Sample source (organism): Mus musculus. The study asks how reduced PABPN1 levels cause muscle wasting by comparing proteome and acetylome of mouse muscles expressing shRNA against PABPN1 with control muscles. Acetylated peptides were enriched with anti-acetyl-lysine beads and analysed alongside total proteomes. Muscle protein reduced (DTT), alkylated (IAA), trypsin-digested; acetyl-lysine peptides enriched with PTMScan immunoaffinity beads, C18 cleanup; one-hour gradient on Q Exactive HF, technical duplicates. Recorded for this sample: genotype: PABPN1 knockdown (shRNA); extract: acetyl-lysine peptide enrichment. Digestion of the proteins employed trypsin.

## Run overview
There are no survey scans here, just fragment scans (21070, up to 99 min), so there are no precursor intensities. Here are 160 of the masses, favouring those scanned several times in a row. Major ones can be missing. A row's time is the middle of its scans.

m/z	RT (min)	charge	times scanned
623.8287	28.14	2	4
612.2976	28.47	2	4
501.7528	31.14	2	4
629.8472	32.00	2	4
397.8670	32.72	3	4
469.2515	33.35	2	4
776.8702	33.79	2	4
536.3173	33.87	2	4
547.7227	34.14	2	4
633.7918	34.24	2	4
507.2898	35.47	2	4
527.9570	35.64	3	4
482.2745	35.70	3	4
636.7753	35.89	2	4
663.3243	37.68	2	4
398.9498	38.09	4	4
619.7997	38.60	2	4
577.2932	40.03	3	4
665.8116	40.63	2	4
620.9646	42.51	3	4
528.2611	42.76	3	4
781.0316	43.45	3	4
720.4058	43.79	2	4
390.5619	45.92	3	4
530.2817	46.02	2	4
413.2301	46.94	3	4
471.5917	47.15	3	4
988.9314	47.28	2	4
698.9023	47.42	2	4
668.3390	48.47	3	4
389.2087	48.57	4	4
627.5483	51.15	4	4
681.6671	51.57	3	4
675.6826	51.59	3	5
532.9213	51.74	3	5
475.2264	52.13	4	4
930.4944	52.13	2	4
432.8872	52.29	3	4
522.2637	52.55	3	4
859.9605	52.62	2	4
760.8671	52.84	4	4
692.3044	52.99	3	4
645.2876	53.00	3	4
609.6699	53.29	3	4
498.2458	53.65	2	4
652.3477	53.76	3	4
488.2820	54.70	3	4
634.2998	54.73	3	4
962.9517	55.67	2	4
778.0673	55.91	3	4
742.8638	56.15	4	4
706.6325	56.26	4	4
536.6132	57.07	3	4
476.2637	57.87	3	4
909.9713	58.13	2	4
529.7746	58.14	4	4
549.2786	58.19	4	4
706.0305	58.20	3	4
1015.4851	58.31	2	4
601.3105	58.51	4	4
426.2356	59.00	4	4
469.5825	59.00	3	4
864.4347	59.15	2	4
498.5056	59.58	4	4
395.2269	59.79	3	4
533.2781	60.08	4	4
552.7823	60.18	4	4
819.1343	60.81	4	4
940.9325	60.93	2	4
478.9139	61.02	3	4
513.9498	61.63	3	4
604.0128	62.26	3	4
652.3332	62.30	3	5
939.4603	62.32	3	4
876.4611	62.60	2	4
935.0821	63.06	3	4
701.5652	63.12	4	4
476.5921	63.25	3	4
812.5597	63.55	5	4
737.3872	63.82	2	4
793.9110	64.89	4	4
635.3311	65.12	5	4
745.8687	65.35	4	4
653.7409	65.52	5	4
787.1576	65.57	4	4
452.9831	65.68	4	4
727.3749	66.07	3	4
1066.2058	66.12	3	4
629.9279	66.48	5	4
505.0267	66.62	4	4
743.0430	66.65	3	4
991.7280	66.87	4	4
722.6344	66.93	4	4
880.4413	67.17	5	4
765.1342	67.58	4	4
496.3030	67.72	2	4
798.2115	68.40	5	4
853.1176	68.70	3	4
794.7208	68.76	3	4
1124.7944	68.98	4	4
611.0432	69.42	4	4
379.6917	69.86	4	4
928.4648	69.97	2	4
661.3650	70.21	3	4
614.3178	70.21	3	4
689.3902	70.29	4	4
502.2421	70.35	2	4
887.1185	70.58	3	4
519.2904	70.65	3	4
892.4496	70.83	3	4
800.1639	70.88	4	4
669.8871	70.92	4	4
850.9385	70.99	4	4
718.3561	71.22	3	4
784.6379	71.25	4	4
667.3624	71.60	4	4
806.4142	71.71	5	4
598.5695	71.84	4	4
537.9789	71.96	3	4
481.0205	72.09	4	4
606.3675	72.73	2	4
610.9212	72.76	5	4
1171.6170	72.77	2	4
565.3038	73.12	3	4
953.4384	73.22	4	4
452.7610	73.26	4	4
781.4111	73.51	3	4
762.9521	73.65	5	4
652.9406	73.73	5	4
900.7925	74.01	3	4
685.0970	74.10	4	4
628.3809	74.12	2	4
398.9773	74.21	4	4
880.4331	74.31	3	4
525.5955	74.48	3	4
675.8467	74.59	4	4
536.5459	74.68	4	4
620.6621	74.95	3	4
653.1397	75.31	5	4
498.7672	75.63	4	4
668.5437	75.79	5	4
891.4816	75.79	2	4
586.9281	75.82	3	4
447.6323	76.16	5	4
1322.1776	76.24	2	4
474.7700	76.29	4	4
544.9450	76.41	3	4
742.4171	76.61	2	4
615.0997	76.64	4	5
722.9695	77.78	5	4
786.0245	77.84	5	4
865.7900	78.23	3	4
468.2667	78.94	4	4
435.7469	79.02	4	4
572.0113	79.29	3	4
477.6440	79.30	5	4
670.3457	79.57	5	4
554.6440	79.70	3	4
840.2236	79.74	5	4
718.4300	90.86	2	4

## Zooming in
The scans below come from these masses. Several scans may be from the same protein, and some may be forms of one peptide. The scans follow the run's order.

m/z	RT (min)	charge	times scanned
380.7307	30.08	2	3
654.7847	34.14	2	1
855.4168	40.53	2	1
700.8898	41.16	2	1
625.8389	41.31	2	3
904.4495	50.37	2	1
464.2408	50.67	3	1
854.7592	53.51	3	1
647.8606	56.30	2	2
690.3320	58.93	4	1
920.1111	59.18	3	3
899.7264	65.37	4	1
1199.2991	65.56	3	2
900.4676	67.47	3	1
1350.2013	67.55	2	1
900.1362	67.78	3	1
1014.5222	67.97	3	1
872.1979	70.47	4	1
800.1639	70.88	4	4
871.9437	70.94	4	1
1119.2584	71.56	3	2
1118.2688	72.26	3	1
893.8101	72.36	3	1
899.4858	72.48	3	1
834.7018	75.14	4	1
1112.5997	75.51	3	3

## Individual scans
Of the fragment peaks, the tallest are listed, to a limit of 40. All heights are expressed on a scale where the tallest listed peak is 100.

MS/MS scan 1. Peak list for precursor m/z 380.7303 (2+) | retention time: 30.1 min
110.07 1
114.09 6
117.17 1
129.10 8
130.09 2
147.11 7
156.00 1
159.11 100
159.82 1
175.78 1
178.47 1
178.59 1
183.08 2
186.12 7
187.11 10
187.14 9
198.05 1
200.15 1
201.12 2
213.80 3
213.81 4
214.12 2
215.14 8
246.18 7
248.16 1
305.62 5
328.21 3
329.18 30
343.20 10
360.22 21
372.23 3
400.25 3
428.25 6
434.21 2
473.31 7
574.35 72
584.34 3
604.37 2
Peak assignments: 129.10 = y1-H2O, 130.09 = y1-NH3, 147.11 = y1, 159.11 = a2, 186.12 = int(NV-CO), 187.11 = b2, 187.14 = int(TI-CO), 201.12 = int(VT), 214.12 = int(NV), 215.14 = int(TI), 246.18 = y2, 328.21 = y6-H2O++, 329.18 = int(TIN), 343.20 = y3-NH3, 360.22 = y3, 428.25 = int(VTIN), 473.31 = y4, 574.35 = y5
Putative peptide: SVTINVK
Confidence: 0.98
From: Titin (Ttn, A2ASS6)

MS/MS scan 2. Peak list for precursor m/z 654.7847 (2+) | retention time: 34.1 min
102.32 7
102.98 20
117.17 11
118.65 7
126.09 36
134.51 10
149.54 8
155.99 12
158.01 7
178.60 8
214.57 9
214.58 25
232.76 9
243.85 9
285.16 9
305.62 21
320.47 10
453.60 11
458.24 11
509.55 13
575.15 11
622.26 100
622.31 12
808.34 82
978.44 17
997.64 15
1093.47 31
Peak assignments: 126.09 = K(ac)-NH3 immonium, 622.26 = y5, 808.34 = y6, 978.44 = y7, 1093.47 = y8
Putative peptide: NTDK(ac)WSEC(cam)AR
Confidence: 0.90
From: Titin (Ttn, A2ASS6)

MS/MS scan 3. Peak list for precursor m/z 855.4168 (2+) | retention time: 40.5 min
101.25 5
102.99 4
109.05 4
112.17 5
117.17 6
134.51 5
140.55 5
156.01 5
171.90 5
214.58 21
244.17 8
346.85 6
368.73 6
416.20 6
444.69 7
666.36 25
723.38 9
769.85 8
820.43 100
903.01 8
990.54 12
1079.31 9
Peak assignments: 244.17 = y2, 666.36 = y6, 723.38 = y7, 820.43 = y8, 990.54 = y9
Putative peptide: AC(cam)DPIYK(ac)PGPPNNPK
Confidence: 0.90
From: Titin (Ttn, A2ASS6)

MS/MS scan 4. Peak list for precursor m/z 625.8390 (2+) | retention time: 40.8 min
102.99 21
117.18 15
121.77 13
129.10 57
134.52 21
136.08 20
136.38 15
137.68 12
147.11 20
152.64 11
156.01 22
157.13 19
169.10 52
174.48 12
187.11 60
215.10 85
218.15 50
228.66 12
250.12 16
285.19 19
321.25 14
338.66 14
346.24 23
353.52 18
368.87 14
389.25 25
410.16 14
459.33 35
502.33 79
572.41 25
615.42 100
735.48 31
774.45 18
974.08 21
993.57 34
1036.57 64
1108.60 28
Peak assignments: 129.10 = y1-H2O, 136.08 = Y immonium, 147.11 = y1, 187.11 = a2, 215.10 = b2, 218.15 = y2, 285.19 = int(LK(carb)), 389.25 = y3, 502.33 = y4, 615.42 = y5, 1036.57 = y9
Putative peptide: VDSGNYILK(carb)AK
Confidence: 0.75
Competing matches: something else (confidence 0.25)
From: Titin (Ttn, A2ASS6), if the peptide is right

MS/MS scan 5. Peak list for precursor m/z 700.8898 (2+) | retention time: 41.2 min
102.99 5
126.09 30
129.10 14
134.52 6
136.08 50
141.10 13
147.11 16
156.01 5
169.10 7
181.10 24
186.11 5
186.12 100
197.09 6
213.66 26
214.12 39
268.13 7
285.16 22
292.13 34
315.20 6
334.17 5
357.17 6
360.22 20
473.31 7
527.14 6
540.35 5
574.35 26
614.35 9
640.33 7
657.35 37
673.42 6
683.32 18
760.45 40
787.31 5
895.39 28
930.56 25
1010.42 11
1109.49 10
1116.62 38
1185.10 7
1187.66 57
Compared with scan 1, the neutral mass is about 640.32 Da heavier. The peaks in common include scan 1's y1, y3, y4 and y5.
Peak assignments: 126.09 = K(ac)-NH3 immonium, 129.10 = y1-H2O, 147.11 = y1, 186.12 = a2, 197.09 = b2-NH3, 214.12 = b2, 268.13 = b3-NH3, 285.16 = b3, 357.17 = int(GEK(ac)), 360.22 = y3, 473.31 = y4, 574.35 = y5, 673.42 = y6, 760.45 = y7, 930.56 = y8, 1116.62 = y10, 1187.66 = y11
Putative peptide: NVAGEK(ac)SVTINVK
Confidence: 0.99
From: Titin (Ttn, A2ASS6)

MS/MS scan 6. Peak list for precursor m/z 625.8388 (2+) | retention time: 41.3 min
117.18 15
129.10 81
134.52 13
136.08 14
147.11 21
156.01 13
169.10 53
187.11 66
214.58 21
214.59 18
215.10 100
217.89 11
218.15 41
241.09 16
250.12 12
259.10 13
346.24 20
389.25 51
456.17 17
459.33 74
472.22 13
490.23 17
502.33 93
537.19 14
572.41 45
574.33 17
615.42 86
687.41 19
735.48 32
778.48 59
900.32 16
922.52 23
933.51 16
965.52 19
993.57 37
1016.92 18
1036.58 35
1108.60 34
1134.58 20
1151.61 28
Peak assignments: 129.10 = y1-H2O, 136.08 = Y immonium, 147.11 = y1, 187.11 = a2, 215.10 = b2, 218.15 = y2, 241.09 = int(SGN-H2O), 259.10 = int(SGN), 389.25 = y3, 456.17 = b5-NH3, 502.33 = y4, 615.42 = y5, 778.48 = y6, 1036.58 = y9, 1134.58 = y10-NH3, 1151.61 = y10
Putative peptide: VDSGNYILK(carb)AK
Confidence: 0.90
From: Titin (Ttn, A2ASS6)

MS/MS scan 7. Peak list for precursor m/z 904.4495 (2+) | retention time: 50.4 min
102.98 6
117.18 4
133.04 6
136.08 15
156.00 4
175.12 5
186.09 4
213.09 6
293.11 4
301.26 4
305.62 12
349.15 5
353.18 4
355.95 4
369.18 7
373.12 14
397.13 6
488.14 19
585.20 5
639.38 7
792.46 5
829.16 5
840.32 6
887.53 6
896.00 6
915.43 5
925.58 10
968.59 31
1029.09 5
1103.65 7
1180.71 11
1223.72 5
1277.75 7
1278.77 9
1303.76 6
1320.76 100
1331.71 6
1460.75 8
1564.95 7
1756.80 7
Peak assignments: 133.04 = C(cam) immonium, 175.12 = y1, 213.09 = b2, 353.18 = int(PPGT), 373.12 = b3, 488.14 = b4, 585.20 = b5, 840.32 = b8, 968.59 = y8, 1223.72 = y11, 1320.76 = y12
Putative peptide: DPC(cam)DPPGTPEAIIVK(carb)R
Confidence: 0.35
Competing matches: something else (confidence 0.65)
From: Titin (Ttn, A2ASS6), if the peptide is right

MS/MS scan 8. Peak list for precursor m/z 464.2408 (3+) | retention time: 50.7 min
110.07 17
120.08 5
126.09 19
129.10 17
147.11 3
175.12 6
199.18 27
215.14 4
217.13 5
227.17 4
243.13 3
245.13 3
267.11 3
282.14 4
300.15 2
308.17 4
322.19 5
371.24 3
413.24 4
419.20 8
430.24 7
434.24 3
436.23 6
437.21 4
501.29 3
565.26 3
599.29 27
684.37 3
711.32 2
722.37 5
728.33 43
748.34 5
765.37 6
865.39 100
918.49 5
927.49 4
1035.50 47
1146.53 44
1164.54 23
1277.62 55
Peak assignments: 110.07 = H immonium, 120.08 = F immonium, 126.09 = K(ac)-NH3 immonium, 175.12 = y1, 199.18 = a2, 215.14 = int(LE-CO), 227.17 = b2, 243.13 = int(LE), 267.11 = int(HE), 282.14 = int(EK(ac)-H2O), 300.15 = int(EK(ac)), 308.17 = int(K(ac)H), 322.19 = y2, 413.24 = int(LEK(ac)), 419.20 = y3-NH3, 436.23 = y3, 437.21 = int(EK(ac)H), 599.29 = y4, 728.33 = y5, 865.39 = y6, 1035.50 = y7, 1146.53 = y8-H2O, 1164.54 = y8, 1277.62 = y9
Putative peptide: LLEK(ac)HEYNFR
Confidence: 0.99
From: Titin (Ttn, A2ASS6)

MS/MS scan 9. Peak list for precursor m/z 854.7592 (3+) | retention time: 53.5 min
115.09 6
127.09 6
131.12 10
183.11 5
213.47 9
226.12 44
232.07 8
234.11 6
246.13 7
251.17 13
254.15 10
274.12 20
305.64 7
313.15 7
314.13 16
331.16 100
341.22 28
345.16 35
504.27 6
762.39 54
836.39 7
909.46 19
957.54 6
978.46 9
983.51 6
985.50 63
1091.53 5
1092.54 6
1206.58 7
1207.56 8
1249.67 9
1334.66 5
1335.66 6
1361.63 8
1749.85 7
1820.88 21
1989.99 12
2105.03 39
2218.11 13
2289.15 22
Peak assignments: 246.13 = a2, 254.15 = int(VPG), 274.12 = b2, 345.16 = b3, 504.27 = y4, 985.50 = y9, 1749.85 = y17, 1820.88 = y18, 2105.03 = y20, 2218.11 = y21, 2289.15 = y22
Putative peptide: IC(cam)AINK(ac)AGVGEHADVPGPVMVEEK
Confidence: 0.90
From: Titin (Ttn, A2ASS6)

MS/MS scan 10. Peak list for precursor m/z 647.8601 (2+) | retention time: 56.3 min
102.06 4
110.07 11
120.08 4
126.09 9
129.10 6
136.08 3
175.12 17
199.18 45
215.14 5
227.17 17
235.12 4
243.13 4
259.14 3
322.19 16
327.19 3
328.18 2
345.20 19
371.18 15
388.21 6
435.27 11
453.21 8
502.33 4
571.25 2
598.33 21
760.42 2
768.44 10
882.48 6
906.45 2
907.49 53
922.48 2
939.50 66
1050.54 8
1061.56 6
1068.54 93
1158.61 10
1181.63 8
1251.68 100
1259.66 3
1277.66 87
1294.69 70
Peak assignments: 102.06 = E immonium, 120.08 = F immonium, 126.09 = K(ac)-NH3 immonium, 136.08 = Y immonium, 175.12 = y1, 199.18 = a2, 215.14 = int(LE-CO), 227.17 = b2, 243.13 = int(LE), 322.19 = y2, 435.27 = y3, 598.33 = y4, 768.44 = y5, 882.48 = y6, 922.48 = y7-NH3, 939.50 = y7, 1050.54 = y8-H2O, 1068.54 = y8, 1181.63 = y9
Putative peptide: LLEGNK(ac)YIFR
Confidence: 0.99
From: Titin (Ttn, A2ASS6)

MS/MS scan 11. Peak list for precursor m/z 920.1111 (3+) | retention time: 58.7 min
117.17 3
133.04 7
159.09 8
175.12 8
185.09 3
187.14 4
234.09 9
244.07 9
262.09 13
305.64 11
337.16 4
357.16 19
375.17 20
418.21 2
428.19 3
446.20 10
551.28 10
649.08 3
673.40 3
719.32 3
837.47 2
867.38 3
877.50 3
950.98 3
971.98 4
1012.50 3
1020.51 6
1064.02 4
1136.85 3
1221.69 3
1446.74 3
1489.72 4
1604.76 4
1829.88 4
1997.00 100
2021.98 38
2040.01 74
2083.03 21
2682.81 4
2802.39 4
Peak assignments: 133.04 = a1, 159.09 = W immonium, 175.12 = y1, 185.09 = int(SP), 234.09 = a2, 244.07 = b2-H2O, 262.09 = b2, 357.16 = b3-H2O, 375.17 = b3, 418.21 = a4, 428.19 = b4-H2O, 446.20 = b4, 551.28 = int(PPLQD), 673.40 = y5, 719.32 = b6, 971.98 = y17++, 1020.51 = y18++, 1064.02 = y19++, 1489.72 = y13, 1604.76 = y14, 2021.98 = y18-H2O, 2040.01 = y18
Putative peptide: C(cam)TLAWSPPLQDGGSDISHYVVEK(carb)R
Confidence: 0.30
Competing matches: something else (confidence 0.70)
From: Titin (Ttn, A2ASS6), if the peptide is right

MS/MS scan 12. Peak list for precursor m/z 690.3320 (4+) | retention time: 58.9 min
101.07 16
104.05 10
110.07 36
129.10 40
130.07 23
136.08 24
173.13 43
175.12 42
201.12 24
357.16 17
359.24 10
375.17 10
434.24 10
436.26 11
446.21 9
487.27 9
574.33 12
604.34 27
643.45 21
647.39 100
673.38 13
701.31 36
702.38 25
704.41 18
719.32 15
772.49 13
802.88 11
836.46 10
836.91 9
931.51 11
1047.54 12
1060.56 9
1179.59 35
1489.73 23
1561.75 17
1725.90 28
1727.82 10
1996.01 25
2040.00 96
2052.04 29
Peak assignments: 101.07 = Q immonium, 110.07 = H immonium, 136.08 = Y immonium, 175.12 = y1, 357.16 = b3-H2O, 375.17 = b3, 436.26 = int(PPLQ), 446.21 = b4, 487.27 = y7++, 574.33 = y4, 701.31 = b6-H2O, 719.32 = b6, 802.88 = y14++, 836.46 = y6, 1060.56 = y8, 1489.73 = y13, 2040.00 = y18
Putative peptide: C(cam)TLAWSPPLQDGGSDISHYVVEK(carb)R
Confidence: 0.35
Competing matches: something else (confidence 0.65)
From: Titin (Ttn, A2ASS6), if the peptide is right

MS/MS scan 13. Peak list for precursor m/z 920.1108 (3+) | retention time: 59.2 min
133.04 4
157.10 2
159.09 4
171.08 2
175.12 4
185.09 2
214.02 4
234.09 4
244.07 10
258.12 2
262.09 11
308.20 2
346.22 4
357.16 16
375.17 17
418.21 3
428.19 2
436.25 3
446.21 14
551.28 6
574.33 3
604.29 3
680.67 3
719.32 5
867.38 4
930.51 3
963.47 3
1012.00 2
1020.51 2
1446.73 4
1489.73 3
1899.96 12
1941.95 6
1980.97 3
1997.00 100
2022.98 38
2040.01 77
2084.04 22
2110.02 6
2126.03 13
Peak assignments: 133.04 = a1, 157.10 = int(SP-CO), 159.09 = W immonium, 175.12 = y1, 185.09 = int(SP), 234.09 = a2, 244.07 = b2-H2O, 258.12 = int(AW), 262.09 = b2, 308.20 = int(PPL), 346.22 = y2, 357.16 = b3-H2O, 375.17 = b3, 418.21 = a4, 428.19 = b4-H2O, 436.25 = int(PPLQ), 446.21 = b4, 551.28 = int(PPLQD), 574.33 = y4, 719.32 = b6, 963.47 = y17-NH3++, 1012.00 = y18-NH3++, 1020.51 = y18++, 1489.73 = y13, 2022.98 = y18-NH3, 2040.01 = y18, 2110.02 = y19-NH3
Putative peptide: C(cam)TLAWSPPLQDGGSDISHYVVEK(carb)R
Confidence: 0.35
Competing matches: something else (confidence 0.65)
From: Titin (Ttn, A2ASS6), if the peptide is right

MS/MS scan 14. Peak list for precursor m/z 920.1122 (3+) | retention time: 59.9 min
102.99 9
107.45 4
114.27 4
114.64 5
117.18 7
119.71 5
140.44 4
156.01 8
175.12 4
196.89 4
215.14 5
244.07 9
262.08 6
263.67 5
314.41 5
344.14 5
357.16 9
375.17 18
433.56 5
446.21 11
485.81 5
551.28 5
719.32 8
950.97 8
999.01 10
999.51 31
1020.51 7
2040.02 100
Peak assignments: 175.12 = y1, 244.07 = b2-H2O, 262.08 = b2, 357.16 = b3-H2O, 375.17 = b3, 446.21 = b4, 551.28 = int(PPLQD), 719.32 = b6
Putative peptide: C(cam)TLAWSPPLQDGGSDISHYVVEK(ac)R as its M+1 isotope
Confidence: 0.55
Competing matches: something else (confidence 0.45)
From: Titin (Ttn, A2ASS6), if the peptide is right

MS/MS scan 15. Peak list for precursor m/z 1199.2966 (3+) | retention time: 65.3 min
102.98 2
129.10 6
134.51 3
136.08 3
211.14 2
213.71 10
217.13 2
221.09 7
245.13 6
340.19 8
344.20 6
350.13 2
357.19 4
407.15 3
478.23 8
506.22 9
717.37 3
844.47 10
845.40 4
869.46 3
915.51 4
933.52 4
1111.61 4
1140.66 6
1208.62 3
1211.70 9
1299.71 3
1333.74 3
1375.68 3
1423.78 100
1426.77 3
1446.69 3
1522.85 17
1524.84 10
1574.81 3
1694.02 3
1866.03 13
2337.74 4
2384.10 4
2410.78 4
Peak assignments: 129.10 = y1-H2O, 136.08 = Y immonium, 211.14 = int(PL), 217.13 = int(PF-CO), 221.09 = b2, 245.13 = int(PF), 340.19 = int(EPL), 344.20 = int(PFV), 478.23 = a5, 506.22 = b5, 844.47 = y8, 845.40 = b8, 915.51 = y9, 933.52 = y18++, 1111.61 = y21++, 1140.66 = y11, 1211.70 = y12, 1423.78 = y14, 1522.85 = y15, 1866.03 = y18
Putative peptide: YGVGEPLESESLIAK(ac)N(deam)PFVVPDAPKAPEVTAVTK
Confidence: 0.85
Competing matches: YGVGEPLESESLIAK(ac)NPFVVPDAPKAPEVTAVTK as its M+1 isotope (confidence 0.05)
The extra dalton could be deamidation or an isotope peak.
From: Titin (Ttn, A2ASS6)

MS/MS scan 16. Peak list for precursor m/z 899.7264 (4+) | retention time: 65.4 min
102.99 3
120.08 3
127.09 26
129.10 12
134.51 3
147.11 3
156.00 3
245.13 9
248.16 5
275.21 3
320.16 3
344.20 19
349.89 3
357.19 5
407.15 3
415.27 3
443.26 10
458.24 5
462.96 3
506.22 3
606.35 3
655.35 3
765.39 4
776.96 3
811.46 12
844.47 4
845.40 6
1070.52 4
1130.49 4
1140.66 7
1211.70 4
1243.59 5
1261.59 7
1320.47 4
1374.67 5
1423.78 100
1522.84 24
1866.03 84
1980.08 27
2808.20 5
Peak assignments: 120.08 = F immonium, 129.10 = y1-H2O, 147.11 = y1, 245.13 = int(PF), 248.16 = y2, 320.16 = b3, 344.20 = int(PFV), 443.26 = int(PFVV), 458.24 = int(NPFV), 506.22 = b5, 606.35 = y12++, 655.35 = y13-NH3++, 811.46 = y16++, 844.47 = y8, 845.40 = b8, 1130.49 = b11-H2O, 1140.66 = y11, 1211.70 = y12, 1261.59 = b12, 1374.67 = b13, 1423.78 = y14, 1522.84 = y15, 1866.03 = y18, 1980.08 = y19
Putative peptide: YGVGEPLESESLIAK(ac)NPFVVPDAPKAPEVTAVTK as its M+1 isotope
Confidence: 0.85
Competing matches: YGVGEPLESESLIAK(ac)N(deam)PFVVPDAPKAPEVTAVTK (confidence 0.05)
The extra dalton could be deamidation or an isotope peak.
From: Titin (Ttn, A2ASS6)

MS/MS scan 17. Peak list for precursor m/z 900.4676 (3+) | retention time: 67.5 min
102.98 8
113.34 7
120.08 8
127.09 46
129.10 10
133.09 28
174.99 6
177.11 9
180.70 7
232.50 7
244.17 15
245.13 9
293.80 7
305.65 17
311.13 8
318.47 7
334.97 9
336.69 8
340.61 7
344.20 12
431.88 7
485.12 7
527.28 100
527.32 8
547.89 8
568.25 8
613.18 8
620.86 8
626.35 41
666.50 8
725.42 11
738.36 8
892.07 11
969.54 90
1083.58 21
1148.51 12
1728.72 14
Peak assignments: 120.08 = F immonium, 129.10 = y1-H2O, 244.17 = y2, 245.13 = int(PF), 344.20 = int(PFV), 527.28 = y5, 626.35 = y6, 725.42 = y7, 969.54 = y9, 1083.58 = y10, 1148.51 = b11
Putative peptide: YGVGEPLESESLIAK(ac)NPFVVPDAPK as its M+1 isotope
Confidence: 0.90
From: Titin (Ttn, A2ASS6)

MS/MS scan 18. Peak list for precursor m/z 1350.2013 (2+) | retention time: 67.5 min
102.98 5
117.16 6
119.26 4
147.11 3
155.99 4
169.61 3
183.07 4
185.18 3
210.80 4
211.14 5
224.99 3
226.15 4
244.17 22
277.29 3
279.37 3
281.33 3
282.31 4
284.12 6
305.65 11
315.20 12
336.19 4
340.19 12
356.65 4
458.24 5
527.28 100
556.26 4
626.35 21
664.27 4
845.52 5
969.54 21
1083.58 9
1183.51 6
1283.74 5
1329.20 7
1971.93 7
Peak assignments: 147.11 = y1, 211.14 = int(PL), 226.15 = y2-H2O, 244.17 = y2, 284.12 = int(GEP), 315.20 = y3, 340.19 = int(EPL), 458.24 = int(NPFV), 527.28 = y5, 556.26 = int(PLESE), 626.35 = y6, 969.54 = y9, 1083.58 = y10
Putative peptide: YGVGEPLESESLIAK(ac)NPFVVPDAPK as its M+1 isotope
Confidence: 0.90
From: Titin (Ttn, A2ASS6)

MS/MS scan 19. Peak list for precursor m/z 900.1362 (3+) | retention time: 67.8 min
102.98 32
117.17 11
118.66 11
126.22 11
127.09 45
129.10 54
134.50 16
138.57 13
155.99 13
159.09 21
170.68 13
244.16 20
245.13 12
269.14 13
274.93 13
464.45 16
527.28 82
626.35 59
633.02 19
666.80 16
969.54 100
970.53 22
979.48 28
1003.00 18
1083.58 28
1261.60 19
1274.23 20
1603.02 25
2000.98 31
Peak assignments: 129.10 = y1-H2O, 244.16 = y2, 527.28 = y5, 626.35 = y6, 969.54 = y9, 1083.58 = y10, 1261.60 = b12
Putative peptide: YGVGEPLESESLIAK(ac)NPFVVPDAPK
Confidence: 0.90
From: Titin (Ttn, A2ASS6)

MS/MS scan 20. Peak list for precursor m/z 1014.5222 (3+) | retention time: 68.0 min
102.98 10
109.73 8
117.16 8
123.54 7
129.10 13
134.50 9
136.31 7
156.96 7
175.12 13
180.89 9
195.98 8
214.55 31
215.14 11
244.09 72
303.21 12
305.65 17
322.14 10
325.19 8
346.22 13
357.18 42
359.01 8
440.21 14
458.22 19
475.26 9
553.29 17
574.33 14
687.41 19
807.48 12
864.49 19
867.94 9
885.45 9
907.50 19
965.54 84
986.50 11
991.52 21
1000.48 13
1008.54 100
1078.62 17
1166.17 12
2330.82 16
Peak assignments: 175.12 = y1, 215.14 = int(IT), 244.09 = b2, 303.21 = y2, 322.14 = int(TGY), 357.18 = b3, 440.21 = b4-H2O, 458.22 = b4, 553.29 = b5-H2O, 807.48 = y6, 864.49 = y7, 885.45 = b7, 965.54 = y8, 986.50 = b8, 1078.62 = y9
Putative peptide: NEITLQWTK(ac)PVYDGGSMITGYIVEKR as its M+1 isotope
Confidence: 0.90
From: Titin (Ttn, A2ASS6)

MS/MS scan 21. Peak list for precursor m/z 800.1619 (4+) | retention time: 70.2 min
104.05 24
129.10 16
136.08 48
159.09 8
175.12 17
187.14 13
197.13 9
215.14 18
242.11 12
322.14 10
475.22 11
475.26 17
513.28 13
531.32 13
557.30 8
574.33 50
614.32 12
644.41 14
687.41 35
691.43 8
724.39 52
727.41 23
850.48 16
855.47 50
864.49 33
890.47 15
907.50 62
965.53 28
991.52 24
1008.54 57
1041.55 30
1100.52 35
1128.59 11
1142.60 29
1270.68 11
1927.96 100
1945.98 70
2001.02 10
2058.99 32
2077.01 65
Peak assignments: 104.05 = M immonium, 136.08 = Y immonium, 159.09 = y3+++, 175.12 = y1, 187.14 = int(IT-CO), 197.13 = int(PV), 215.14 = int(IT), 322.14 = int(TGY), 475.22 = int(PVYD), 475.26 = y3, 513.28 = b4, 557.30 = y4-NH3, 574.33 = y4, 614.32 = b5, 687.41 = y5, 727.41 = b6, 850.48 = y6, 855.47 = b7, 890.47 = y7-NH3, 907.50 = y7, 991.52 = y8-NH3, 1008.54 = y8, 1041.55 = b8, 1142.60 = b9, 1270.68 = b10, 1927.96 = y17, 1945.98 = b17, 2058.99 = b18-H2O, 2077.01 = b18
Putative peptide: RNEITLQWTKPVYDGGSMITGYIVEK(carb)R
Confidence: 0.90
From: Titin (Ttn, A2ASS6)

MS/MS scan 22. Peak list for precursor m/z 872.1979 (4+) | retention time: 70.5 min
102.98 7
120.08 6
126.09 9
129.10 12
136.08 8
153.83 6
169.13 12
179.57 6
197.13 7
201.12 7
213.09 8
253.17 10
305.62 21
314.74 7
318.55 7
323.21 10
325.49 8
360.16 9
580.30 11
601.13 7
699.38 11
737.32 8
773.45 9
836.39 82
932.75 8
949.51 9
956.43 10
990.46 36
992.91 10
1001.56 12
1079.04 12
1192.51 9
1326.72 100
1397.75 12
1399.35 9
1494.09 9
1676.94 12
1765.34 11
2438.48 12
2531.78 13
Peak assignments: 126.09 = K(ac)-NH3 immonium, 129.10 = y1-H2O, 169.13 = int(VP-CO), 197.13 = int(VP), 213.09 = int(PD), 360.16 = b8-H2O++, 699.38 = y12++, 737.32 = b8, 773.45 = y6, 836.39 = b9, 990.46 = b11, 1001.56 = y8, 1326.72 = y11, 1397.75 = y12
Putative peptide: AGVGEHADVPGPVMVEEK(ac)LEAPDIDLDLELRK as its M+2 isotope
Confidence: 0.60
Competing matches: something else (confidence 0.40)
From: Titin (Ttn, A2ASS6), if the peptide is right

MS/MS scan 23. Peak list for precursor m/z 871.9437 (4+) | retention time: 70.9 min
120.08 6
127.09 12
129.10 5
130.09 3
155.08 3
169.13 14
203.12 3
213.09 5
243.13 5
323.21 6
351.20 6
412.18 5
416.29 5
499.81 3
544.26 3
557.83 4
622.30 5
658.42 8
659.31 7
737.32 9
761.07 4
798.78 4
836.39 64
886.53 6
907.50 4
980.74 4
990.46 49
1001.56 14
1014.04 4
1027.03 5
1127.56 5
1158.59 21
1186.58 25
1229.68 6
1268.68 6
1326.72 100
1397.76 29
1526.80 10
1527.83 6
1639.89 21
Peak assignments: 127.09 = int(PG-CO), 129.10 = y1-H2O, 130.09 = y1-NH3, 155.08 = int(PG), 213.09 = int(PD), 243.13 = int(LE), 351.20 = int(VPGP), 416.29 = y3, 544.26 = b12++, 557.83 = y9++, 622.30 = b7, 658.42 = y5, 659.31 = b14++, 737.32 = b8, 836.39 = b9, 886.53 = y7, 990.46 = b11, 1001.56 = y8, 1158.59 = a13, 1186.58 = b13, 1229.68 = y10, 1326.72 = y11, 1397.76 = y12, 1526.80 = y13, 1639.89 = y14
Putative peptide: AGVGEHADVPGPVMVEEK(ac)LEAPDIDLDLELRK as its M+1 isotope
Confidence: 0.99
From: Titin (Ttn, A2ASS6)

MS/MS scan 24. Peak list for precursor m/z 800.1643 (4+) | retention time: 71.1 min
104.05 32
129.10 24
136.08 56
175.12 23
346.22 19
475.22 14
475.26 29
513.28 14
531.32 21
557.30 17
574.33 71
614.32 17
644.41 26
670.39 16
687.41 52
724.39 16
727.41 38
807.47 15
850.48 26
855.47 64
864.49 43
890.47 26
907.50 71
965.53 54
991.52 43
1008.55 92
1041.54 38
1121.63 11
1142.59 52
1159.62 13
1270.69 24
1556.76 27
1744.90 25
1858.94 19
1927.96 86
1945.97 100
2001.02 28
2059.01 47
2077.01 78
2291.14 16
The same precursor as scan 21. The peaks in common include that scan's y1, y3, y4, y5, y6, y7, y8 and y17.
Peak assignments: 104.05 = M immonium, 136.08 = Y immonium, 175.12 = y1, 346.22 = y2, 475.22 = int(PVYD), 475.26 = y3, 513.28 = b4, 557.30 = y4-NH3, 574.33 = y4, 614.32 = b5, 670.39 = y5-NH3, 687.41 = y5, 727.41 = b6, 850.48 = y6, 855.47 = b7, 890.47 = y7-NH3, 907.50 = y7, 991.52 = y8-NH3, 1008.55 = y8, 1041.54 = b8, 1121.63 = y9, 1142.59 = b9, 1270.69 = b10, 1744.90 = b14, 1858.94 = b16, 1927.96 = y17, 1945.97 = b17, 2059.01 = b18-H2O, 2077.01 = b18, 2291.14 = b20
Putative peptide: RNEITLQWTKPVYDGGSMITGYIVEK(carb)R
Confidence: 0.90
From: Titin (Ttn, A2ASS6)

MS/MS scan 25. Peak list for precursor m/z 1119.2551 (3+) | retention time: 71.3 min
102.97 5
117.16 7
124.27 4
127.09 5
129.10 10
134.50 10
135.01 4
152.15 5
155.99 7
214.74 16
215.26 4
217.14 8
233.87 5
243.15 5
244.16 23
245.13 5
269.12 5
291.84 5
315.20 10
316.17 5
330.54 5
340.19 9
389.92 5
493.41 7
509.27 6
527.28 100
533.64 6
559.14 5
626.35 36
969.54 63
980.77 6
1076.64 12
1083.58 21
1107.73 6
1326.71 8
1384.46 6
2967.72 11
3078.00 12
Peak assignments: 129.10 = y1-H2O, 217.14 = a2, 243.15 = int(KN), 244.16 = y2, 245.13 = b2, 315.20 = y3, 316.17 = b3, 340.19 = int(EPL), 509.27 = y5-H2O, 527.28 = y5, 626.35 = y6, 969.54 = y9, 1083.58 = y10
Putative peptide: IMAVNK(ac)YGVGEPLESESLIAKNPFVVPDAPK as its M+1 isotope
Confidence: 0.50
Competing matches: IMAVNKYGVGEPLESESLIAK(ac)NPFVVPDAPK as its M+1 isotope (confidence 0.25); IMAVN(deam)K(ac)YGVGEPLESESLIAKNPFVVPDAPK (confidence 0.10)
From: Titin (Ttn, A2ASS6)

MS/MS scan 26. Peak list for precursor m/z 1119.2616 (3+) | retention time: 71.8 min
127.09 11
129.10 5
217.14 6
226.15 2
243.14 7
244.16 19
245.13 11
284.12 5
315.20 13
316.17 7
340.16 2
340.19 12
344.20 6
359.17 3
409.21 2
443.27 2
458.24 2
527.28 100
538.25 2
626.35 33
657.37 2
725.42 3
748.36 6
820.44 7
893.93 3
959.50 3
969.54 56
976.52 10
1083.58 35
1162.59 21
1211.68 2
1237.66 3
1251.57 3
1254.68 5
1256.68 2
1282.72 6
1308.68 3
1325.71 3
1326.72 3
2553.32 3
Compared with scan 19, this peptide measures about 657.38 Da heavier. Shared peaks include that scan's y2, y5, y6 and y9.
Peak assignments: 129.10 = y1-H2O, 217.14 = a2, 226.15 = y2-H2O, 243.14 = int(NK), 244.16 = y2, 245.13 = b2, 284.12 = int(GEP), 315.20 = y3, 316.17 = b3, 340.19 = int(EPL), 344.20 = int(PFV), 443.27 = int(PFVV), 527.28 = y5, 626.35 = y6, 657.37 = b6, 725.42 = y7, 820.44 = b7, 893.93 = b17-H2O++, 969.54 = y9, 976.52 = b9, 1162.59 = b11, 1308.68 = y12-NH3, 1325.71 = y12
Putative peptide: IMAVNKYGVGEPLESESLIAK(ac)N(deam)PFVVPDAPK
Confidence: 0.50
Competing matches: IMAVNKYGVGEPLESESLIAK(ac)NPFVVPDAPK as its M+1 isotope (confidence 0.40)
The extra dalton could be deamidation or an isotope peak.
From: Titin (Ttn, A2ASS6)

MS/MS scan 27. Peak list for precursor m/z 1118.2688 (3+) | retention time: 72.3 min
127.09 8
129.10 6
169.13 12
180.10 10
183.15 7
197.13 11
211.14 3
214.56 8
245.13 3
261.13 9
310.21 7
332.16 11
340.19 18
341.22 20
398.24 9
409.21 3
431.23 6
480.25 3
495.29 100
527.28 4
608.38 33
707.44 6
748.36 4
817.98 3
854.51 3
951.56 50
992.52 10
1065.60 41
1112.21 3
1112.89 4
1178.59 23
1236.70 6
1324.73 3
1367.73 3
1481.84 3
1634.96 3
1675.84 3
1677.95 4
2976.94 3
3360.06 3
Peak assignments: 129.10 = y1-H2O, 183.15 = int(PL-CO), 197.13 = b2-CH4SO, 211.14 = int(PL), 245.13 = int(LM), 261.13 = b2, 310.21 = int(PVL), 332.16 = b3, 340.19 = int(EPL), 341.22 = y3, 398.24 = y4, 431.23 = b4, 495.29 = y5, 608.38 = y6, 707.44 = y7, 854.51 = y8, 951.56 = y9, 992.52 = b9, 1065.60 = y10, 1178.59 = b11, 1675.84 = b16
Putative peptide: IM(ox)AVNKYGVGEPLESAPVLMK(ac)NPFVLPGPPK as its M+2 isotope
Confidence: 0.70
Competing matches: IM(ox)AVNKYGVGEPLESAPVLMK(ac)N(deam)PFVLPGPPK as its M+1 isotope (confidence 0.20)
The extra dalton could be deamidation or an isotope peak.
From: Titin (Ttn, A2ASS6)

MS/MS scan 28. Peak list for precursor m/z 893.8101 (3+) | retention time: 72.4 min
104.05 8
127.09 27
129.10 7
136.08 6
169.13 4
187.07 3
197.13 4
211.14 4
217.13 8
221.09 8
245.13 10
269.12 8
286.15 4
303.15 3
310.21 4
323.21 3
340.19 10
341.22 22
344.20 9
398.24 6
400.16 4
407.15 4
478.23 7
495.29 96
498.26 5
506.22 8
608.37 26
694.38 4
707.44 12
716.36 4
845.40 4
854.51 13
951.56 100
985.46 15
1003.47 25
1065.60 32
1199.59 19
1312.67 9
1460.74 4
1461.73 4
Peak assignments: 104.05 = M immonium, 129.10 = y1-H2O, 136.08 = Y immonium, 169.13 = int(PV-CO), 187.07 = int(GE), 197.13 = int(PV), 211.14 = int(PL), 217.13 = int(PF-CO), 221.09 = b2, 245.13 = int(PF), 310.21 = int(PVL), 323.21 = y3-H2O, 340.19 = int(EPL), 341.22 = y3, 344.20 = int(PFV), 398.24 = y4, 478.23 = a5, 495.29 = y5, 498.26 = int(PLESA), 506.22 = b5, 608.37 = y6, 707.44 = y7, 716.36 = b7, 845.40 = b8, 854.51 = y8, 951.56 = y9, 985.46 = b10-H2O, 1003.47 = b10, 1065.60 = y10, 1199.59 = b12, 1312.67 = b13
Putative peptide: YGVGEPLESAPVLMK(ac)NPFVLPGPPK as its M+1 isotope
Confidence: 0.99
From: Titin (Ttn, A2ASS6)

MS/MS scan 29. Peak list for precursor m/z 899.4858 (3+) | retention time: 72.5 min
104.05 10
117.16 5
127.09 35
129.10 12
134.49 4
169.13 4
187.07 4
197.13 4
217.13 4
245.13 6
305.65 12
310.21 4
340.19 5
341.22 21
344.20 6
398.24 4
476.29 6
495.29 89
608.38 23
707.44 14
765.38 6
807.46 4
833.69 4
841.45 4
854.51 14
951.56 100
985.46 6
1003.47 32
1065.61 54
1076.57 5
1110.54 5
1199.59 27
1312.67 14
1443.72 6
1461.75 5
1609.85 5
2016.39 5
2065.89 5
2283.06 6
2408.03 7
Peak assignments: 104.05 = M immonium, 129.10 = y1-H2O, 169.13 = int(PV-CO), 187.07 = int(GE), 197.13 = int(PV), 217.13 = int(PF-CO), 245.13 = int(PF), 310.21 = int(PVL), 340.19 = int(EPL), 341.22 = y3, 344.20 = int(PFV), 398.24 = y4, 476.29 = y9++, 495.29 = y5, 608.38 = y6, 707.44 = y7, 854.51 = y8, 951.56 = y9, 985.46 = b10-H2O, 1003.47 = b10, 1065.61 = y10, 1199.59 = b12, 1312.67 = b13
Putative peptide: YGVGEPLESAPVLM(ox)K(ac)NPFVLPGPPK as its M+2 isotope
Confidence: 0.90
From: Titin (Ttn, A2ASS6)

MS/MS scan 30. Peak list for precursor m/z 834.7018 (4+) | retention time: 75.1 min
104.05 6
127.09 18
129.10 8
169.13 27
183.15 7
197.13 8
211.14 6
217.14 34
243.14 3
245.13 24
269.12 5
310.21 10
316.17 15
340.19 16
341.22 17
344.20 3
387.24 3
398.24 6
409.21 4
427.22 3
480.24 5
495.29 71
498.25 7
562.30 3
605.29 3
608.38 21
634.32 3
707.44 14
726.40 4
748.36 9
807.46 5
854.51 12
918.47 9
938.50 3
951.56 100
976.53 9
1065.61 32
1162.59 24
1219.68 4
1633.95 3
Peak assignments: 104.05 = M immonium, 129.10 = y1-H2O, 169.13 = int(PV-CO), 183.15 = int(PL-CO), 197.13 = int(PV), 211.14 = int(PL), 217.14 = a2, 243.14 = int(NK), 245.13 = b2, 310.21 = int(PVL), 316.17 = b3, 340.19 = int(EPL), 341.22 = y3, 344.20 = int(PFV), 398.24 = y4, 427.22 = int(PLES), 495.29 = y5, 498.25 = int(PLESA), 608.38 = y6, 707.44 = y7, 726.40 = int(PVLMK(carb)N), 854.51 = y8, 951.56 = y9, 976.53 = b9, 1065.61 = y10, 1162.59 = b11, 1219.68 = y11-NH3
Putative peptide: IMAVNKYGVGEPLESAPVLMK(carb)NPFVLPGPPK
Confidence: 0.40
Competing matches: something else (confidence 0.60)
From: Titin (Ttn, A2ASS6), if the peptide is right

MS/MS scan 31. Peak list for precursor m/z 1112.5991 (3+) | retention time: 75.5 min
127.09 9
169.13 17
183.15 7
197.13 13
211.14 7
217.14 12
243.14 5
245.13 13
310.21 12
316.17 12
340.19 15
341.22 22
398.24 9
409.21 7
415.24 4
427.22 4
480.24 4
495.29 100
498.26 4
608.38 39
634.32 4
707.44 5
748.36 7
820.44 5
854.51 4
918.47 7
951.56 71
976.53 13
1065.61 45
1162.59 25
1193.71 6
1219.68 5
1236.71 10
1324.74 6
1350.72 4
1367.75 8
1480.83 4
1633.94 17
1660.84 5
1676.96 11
Peak assignments: 169.13 = int(PV-CO), 183.15 = int(PL-CO), 197.13 = int(PV), 211.14 = int(PL), 217.14 = a2, 243.14 = int(NK), 245.13 = b2, 310.21 = int(PVL), 316.17 = b3, 340.19 = int(EPL), 341.22 = y3, 398.24 = y4, 415.24 = b4, 427.22 = int(PLES), 495.29 = y5, 498.26 = int(PLESA), 608.38 = y6, 707.44 = y7, 820.44 = b7, 854.51 = y8, 951.56 = y9, 976.53 = b9, 1162.59 = b11, 1219.68 = y11-NH3, 1367.75 = y12, 1480.83 = y13
Putative peptide: IMAVNKYGVGEPLESAPVLMK(ac)N(deam)PFVLPGPPK
Confidence: 0.70
Competing matches: IMAVNKYGVGEPLESAPVLMK(ac)NPFVLPGPPK as its M+1 isotope (confidence 0.10); something else (confidence 0.20)
The extra dalton could be deamidation or an isotope peak.
From: Titin (Ttn, A2ASS6)

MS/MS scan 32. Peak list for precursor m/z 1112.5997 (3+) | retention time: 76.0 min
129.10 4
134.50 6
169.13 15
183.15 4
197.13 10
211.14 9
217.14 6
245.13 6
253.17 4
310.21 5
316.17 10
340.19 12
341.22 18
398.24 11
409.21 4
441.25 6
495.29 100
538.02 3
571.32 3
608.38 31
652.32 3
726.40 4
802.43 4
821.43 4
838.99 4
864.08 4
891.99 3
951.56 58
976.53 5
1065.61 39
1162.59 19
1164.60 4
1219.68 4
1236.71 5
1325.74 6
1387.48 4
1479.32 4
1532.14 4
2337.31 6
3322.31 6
Peak assignments: 129.10 = y1-H2O, 169.13 = int(PV-CO), 183.15 = int(PL-CO), 197.13 = int(PV), 211.14 = int(PL), 217.14 = a2, 245.13 = b2, 310.21 = int(PVL), 316.17 = b3, 340.19 = int(EPL), 341.22 = y3, 398.24 = y4, 441.25 = int(PVLM), 495.29 = y5, 608.38 = y6, 802.43 = b7-H2O, 951.56 = y9, 976.53 = b9, 1065.61 = y10, 1162.59 = b11
Putative peptide: IMAVNKYGVGEPLESAPVLMK(ac)NPFVLPGPPK as its M+1 isotope
Confidence: 0.85
Competing matches: something else (confidence 0.15)
From: Titin (Ttn, A2ASS6)

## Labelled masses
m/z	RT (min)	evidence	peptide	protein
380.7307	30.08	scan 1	SVTINVK	Ttn
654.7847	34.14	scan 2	NTDK(ac)WSEC(cam)AR	Ttn
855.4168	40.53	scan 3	AC(cam)DPIYK(ac)PGPPNNPK	Ttn
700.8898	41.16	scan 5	NVAGEK(ac)SVTINVK	Ttn
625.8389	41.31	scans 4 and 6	VDSGNYILK(carb)AK	Ttn
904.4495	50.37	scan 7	DPC(cam)DPPGTPEAIIVK(carb)R (only a guess)	Ttn, if the peptide is right
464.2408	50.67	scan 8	LLEK(ac)HEYNFR	Ttn
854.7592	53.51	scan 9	IC(cam)AINK(ac)AGVGEHADVPGPVMVEEK	Ttn
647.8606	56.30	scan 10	LLEGNK(ac)YIFR	Ttn
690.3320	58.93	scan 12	C(cam)TLAWSPPLQDGGSDISHYVVEK(carb)R (only a guess)	Ttn, if the peptide is right
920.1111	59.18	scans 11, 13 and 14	C(cam)TLAWSPPLQDGGSDISHYVVEK(ac)R as its M+1 isotope (uncertain)	Ttn, if the peptide is right
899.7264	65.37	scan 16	YGVGEPLESESLIAK(ac)NPFVVPDAPKAPEVTAVTK as its M+1 isotope	Ttn
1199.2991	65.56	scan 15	YGVGEPLESESLIAK(ac)N(deam)PFVVPDAPKAPEVTAVTK	Ttn
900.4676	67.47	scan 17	YGVGEPLESESLIAK(ac)NPFVVPDAPK as its M+1 isotope	Ttn
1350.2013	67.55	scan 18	YGVGEPLESESLIAK(ac)NPFVVPDAPK as its M+1 isotope	Ttn
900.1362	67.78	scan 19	YGVGEPLESESLIAK(ac)NPFVVPDAPK	Ttn
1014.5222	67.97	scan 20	NEITLQWTK(ac)PVYDGGSMITGYIVEKR as its M+1 isotope	Ttn
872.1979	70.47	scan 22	AGVGEHADVPGPVMVEEK(ac)LEAPDIDLDLELRK as its M+2 isotope (uncertain)	Ttn, if the peptide is right
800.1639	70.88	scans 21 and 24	RNEITLQWTKPVYDGGSMITGYIVEK(carb)R	Ttn
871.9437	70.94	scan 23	AGVGEHADVPGPVMVEEK(ac)LEAPDIDLDLELRK as its M+1 isotope	Ttn
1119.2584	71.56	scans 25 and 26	IMAVNK(ac)YGVGEPLESESLIAKNPFVVPDAPK as its M+1 isotope (modification uncertain)	Ttn
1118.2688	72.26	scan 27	IM(ox)AVNKYGVGEPLESAPVLMK(ac)NPFVLPGPPK as its M+2 isotope (uncertain)	Ttn
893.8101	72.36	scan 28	YGVGEPLESAPVLMK(ac)NPFVLPGPPK as its M+1 isotope	Ttn
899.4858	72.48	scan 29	YGVGEPLESAPVLM(ox)K(ac)NPFVLPGPPK as its M+2 isotope	Ttn
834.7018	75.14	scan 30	IMAVNKYGVGEPLESAPVLMK(carb)NPFVLPGPPK (only a guess)	Ttn, if the peptide is right
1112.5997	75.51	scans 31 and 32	IMAVNKYGVGEPLESAPVLMK(ac)NPFVLPGPPK as its M+1 isotope	Ttn

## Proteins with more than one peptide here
- Scans 1, 2, 3, 5, 6, 8, 9, 10, 15, 16, 17, 18, 19, 20, 21, 23, 24, 25, 26, 27, 28, 29, 31 and 32: 16 peptides of Titin (Ttn, A2ASS6). These scans cover residues 24398-24421, 24500-24539, 24620-24634, 24692-24739, 24962-24971, 25323-25349 and 25572-25612 of its 35213 residues. Scans 4, 7, 11, 12, 13, 14, 22 and 30 may belong here too.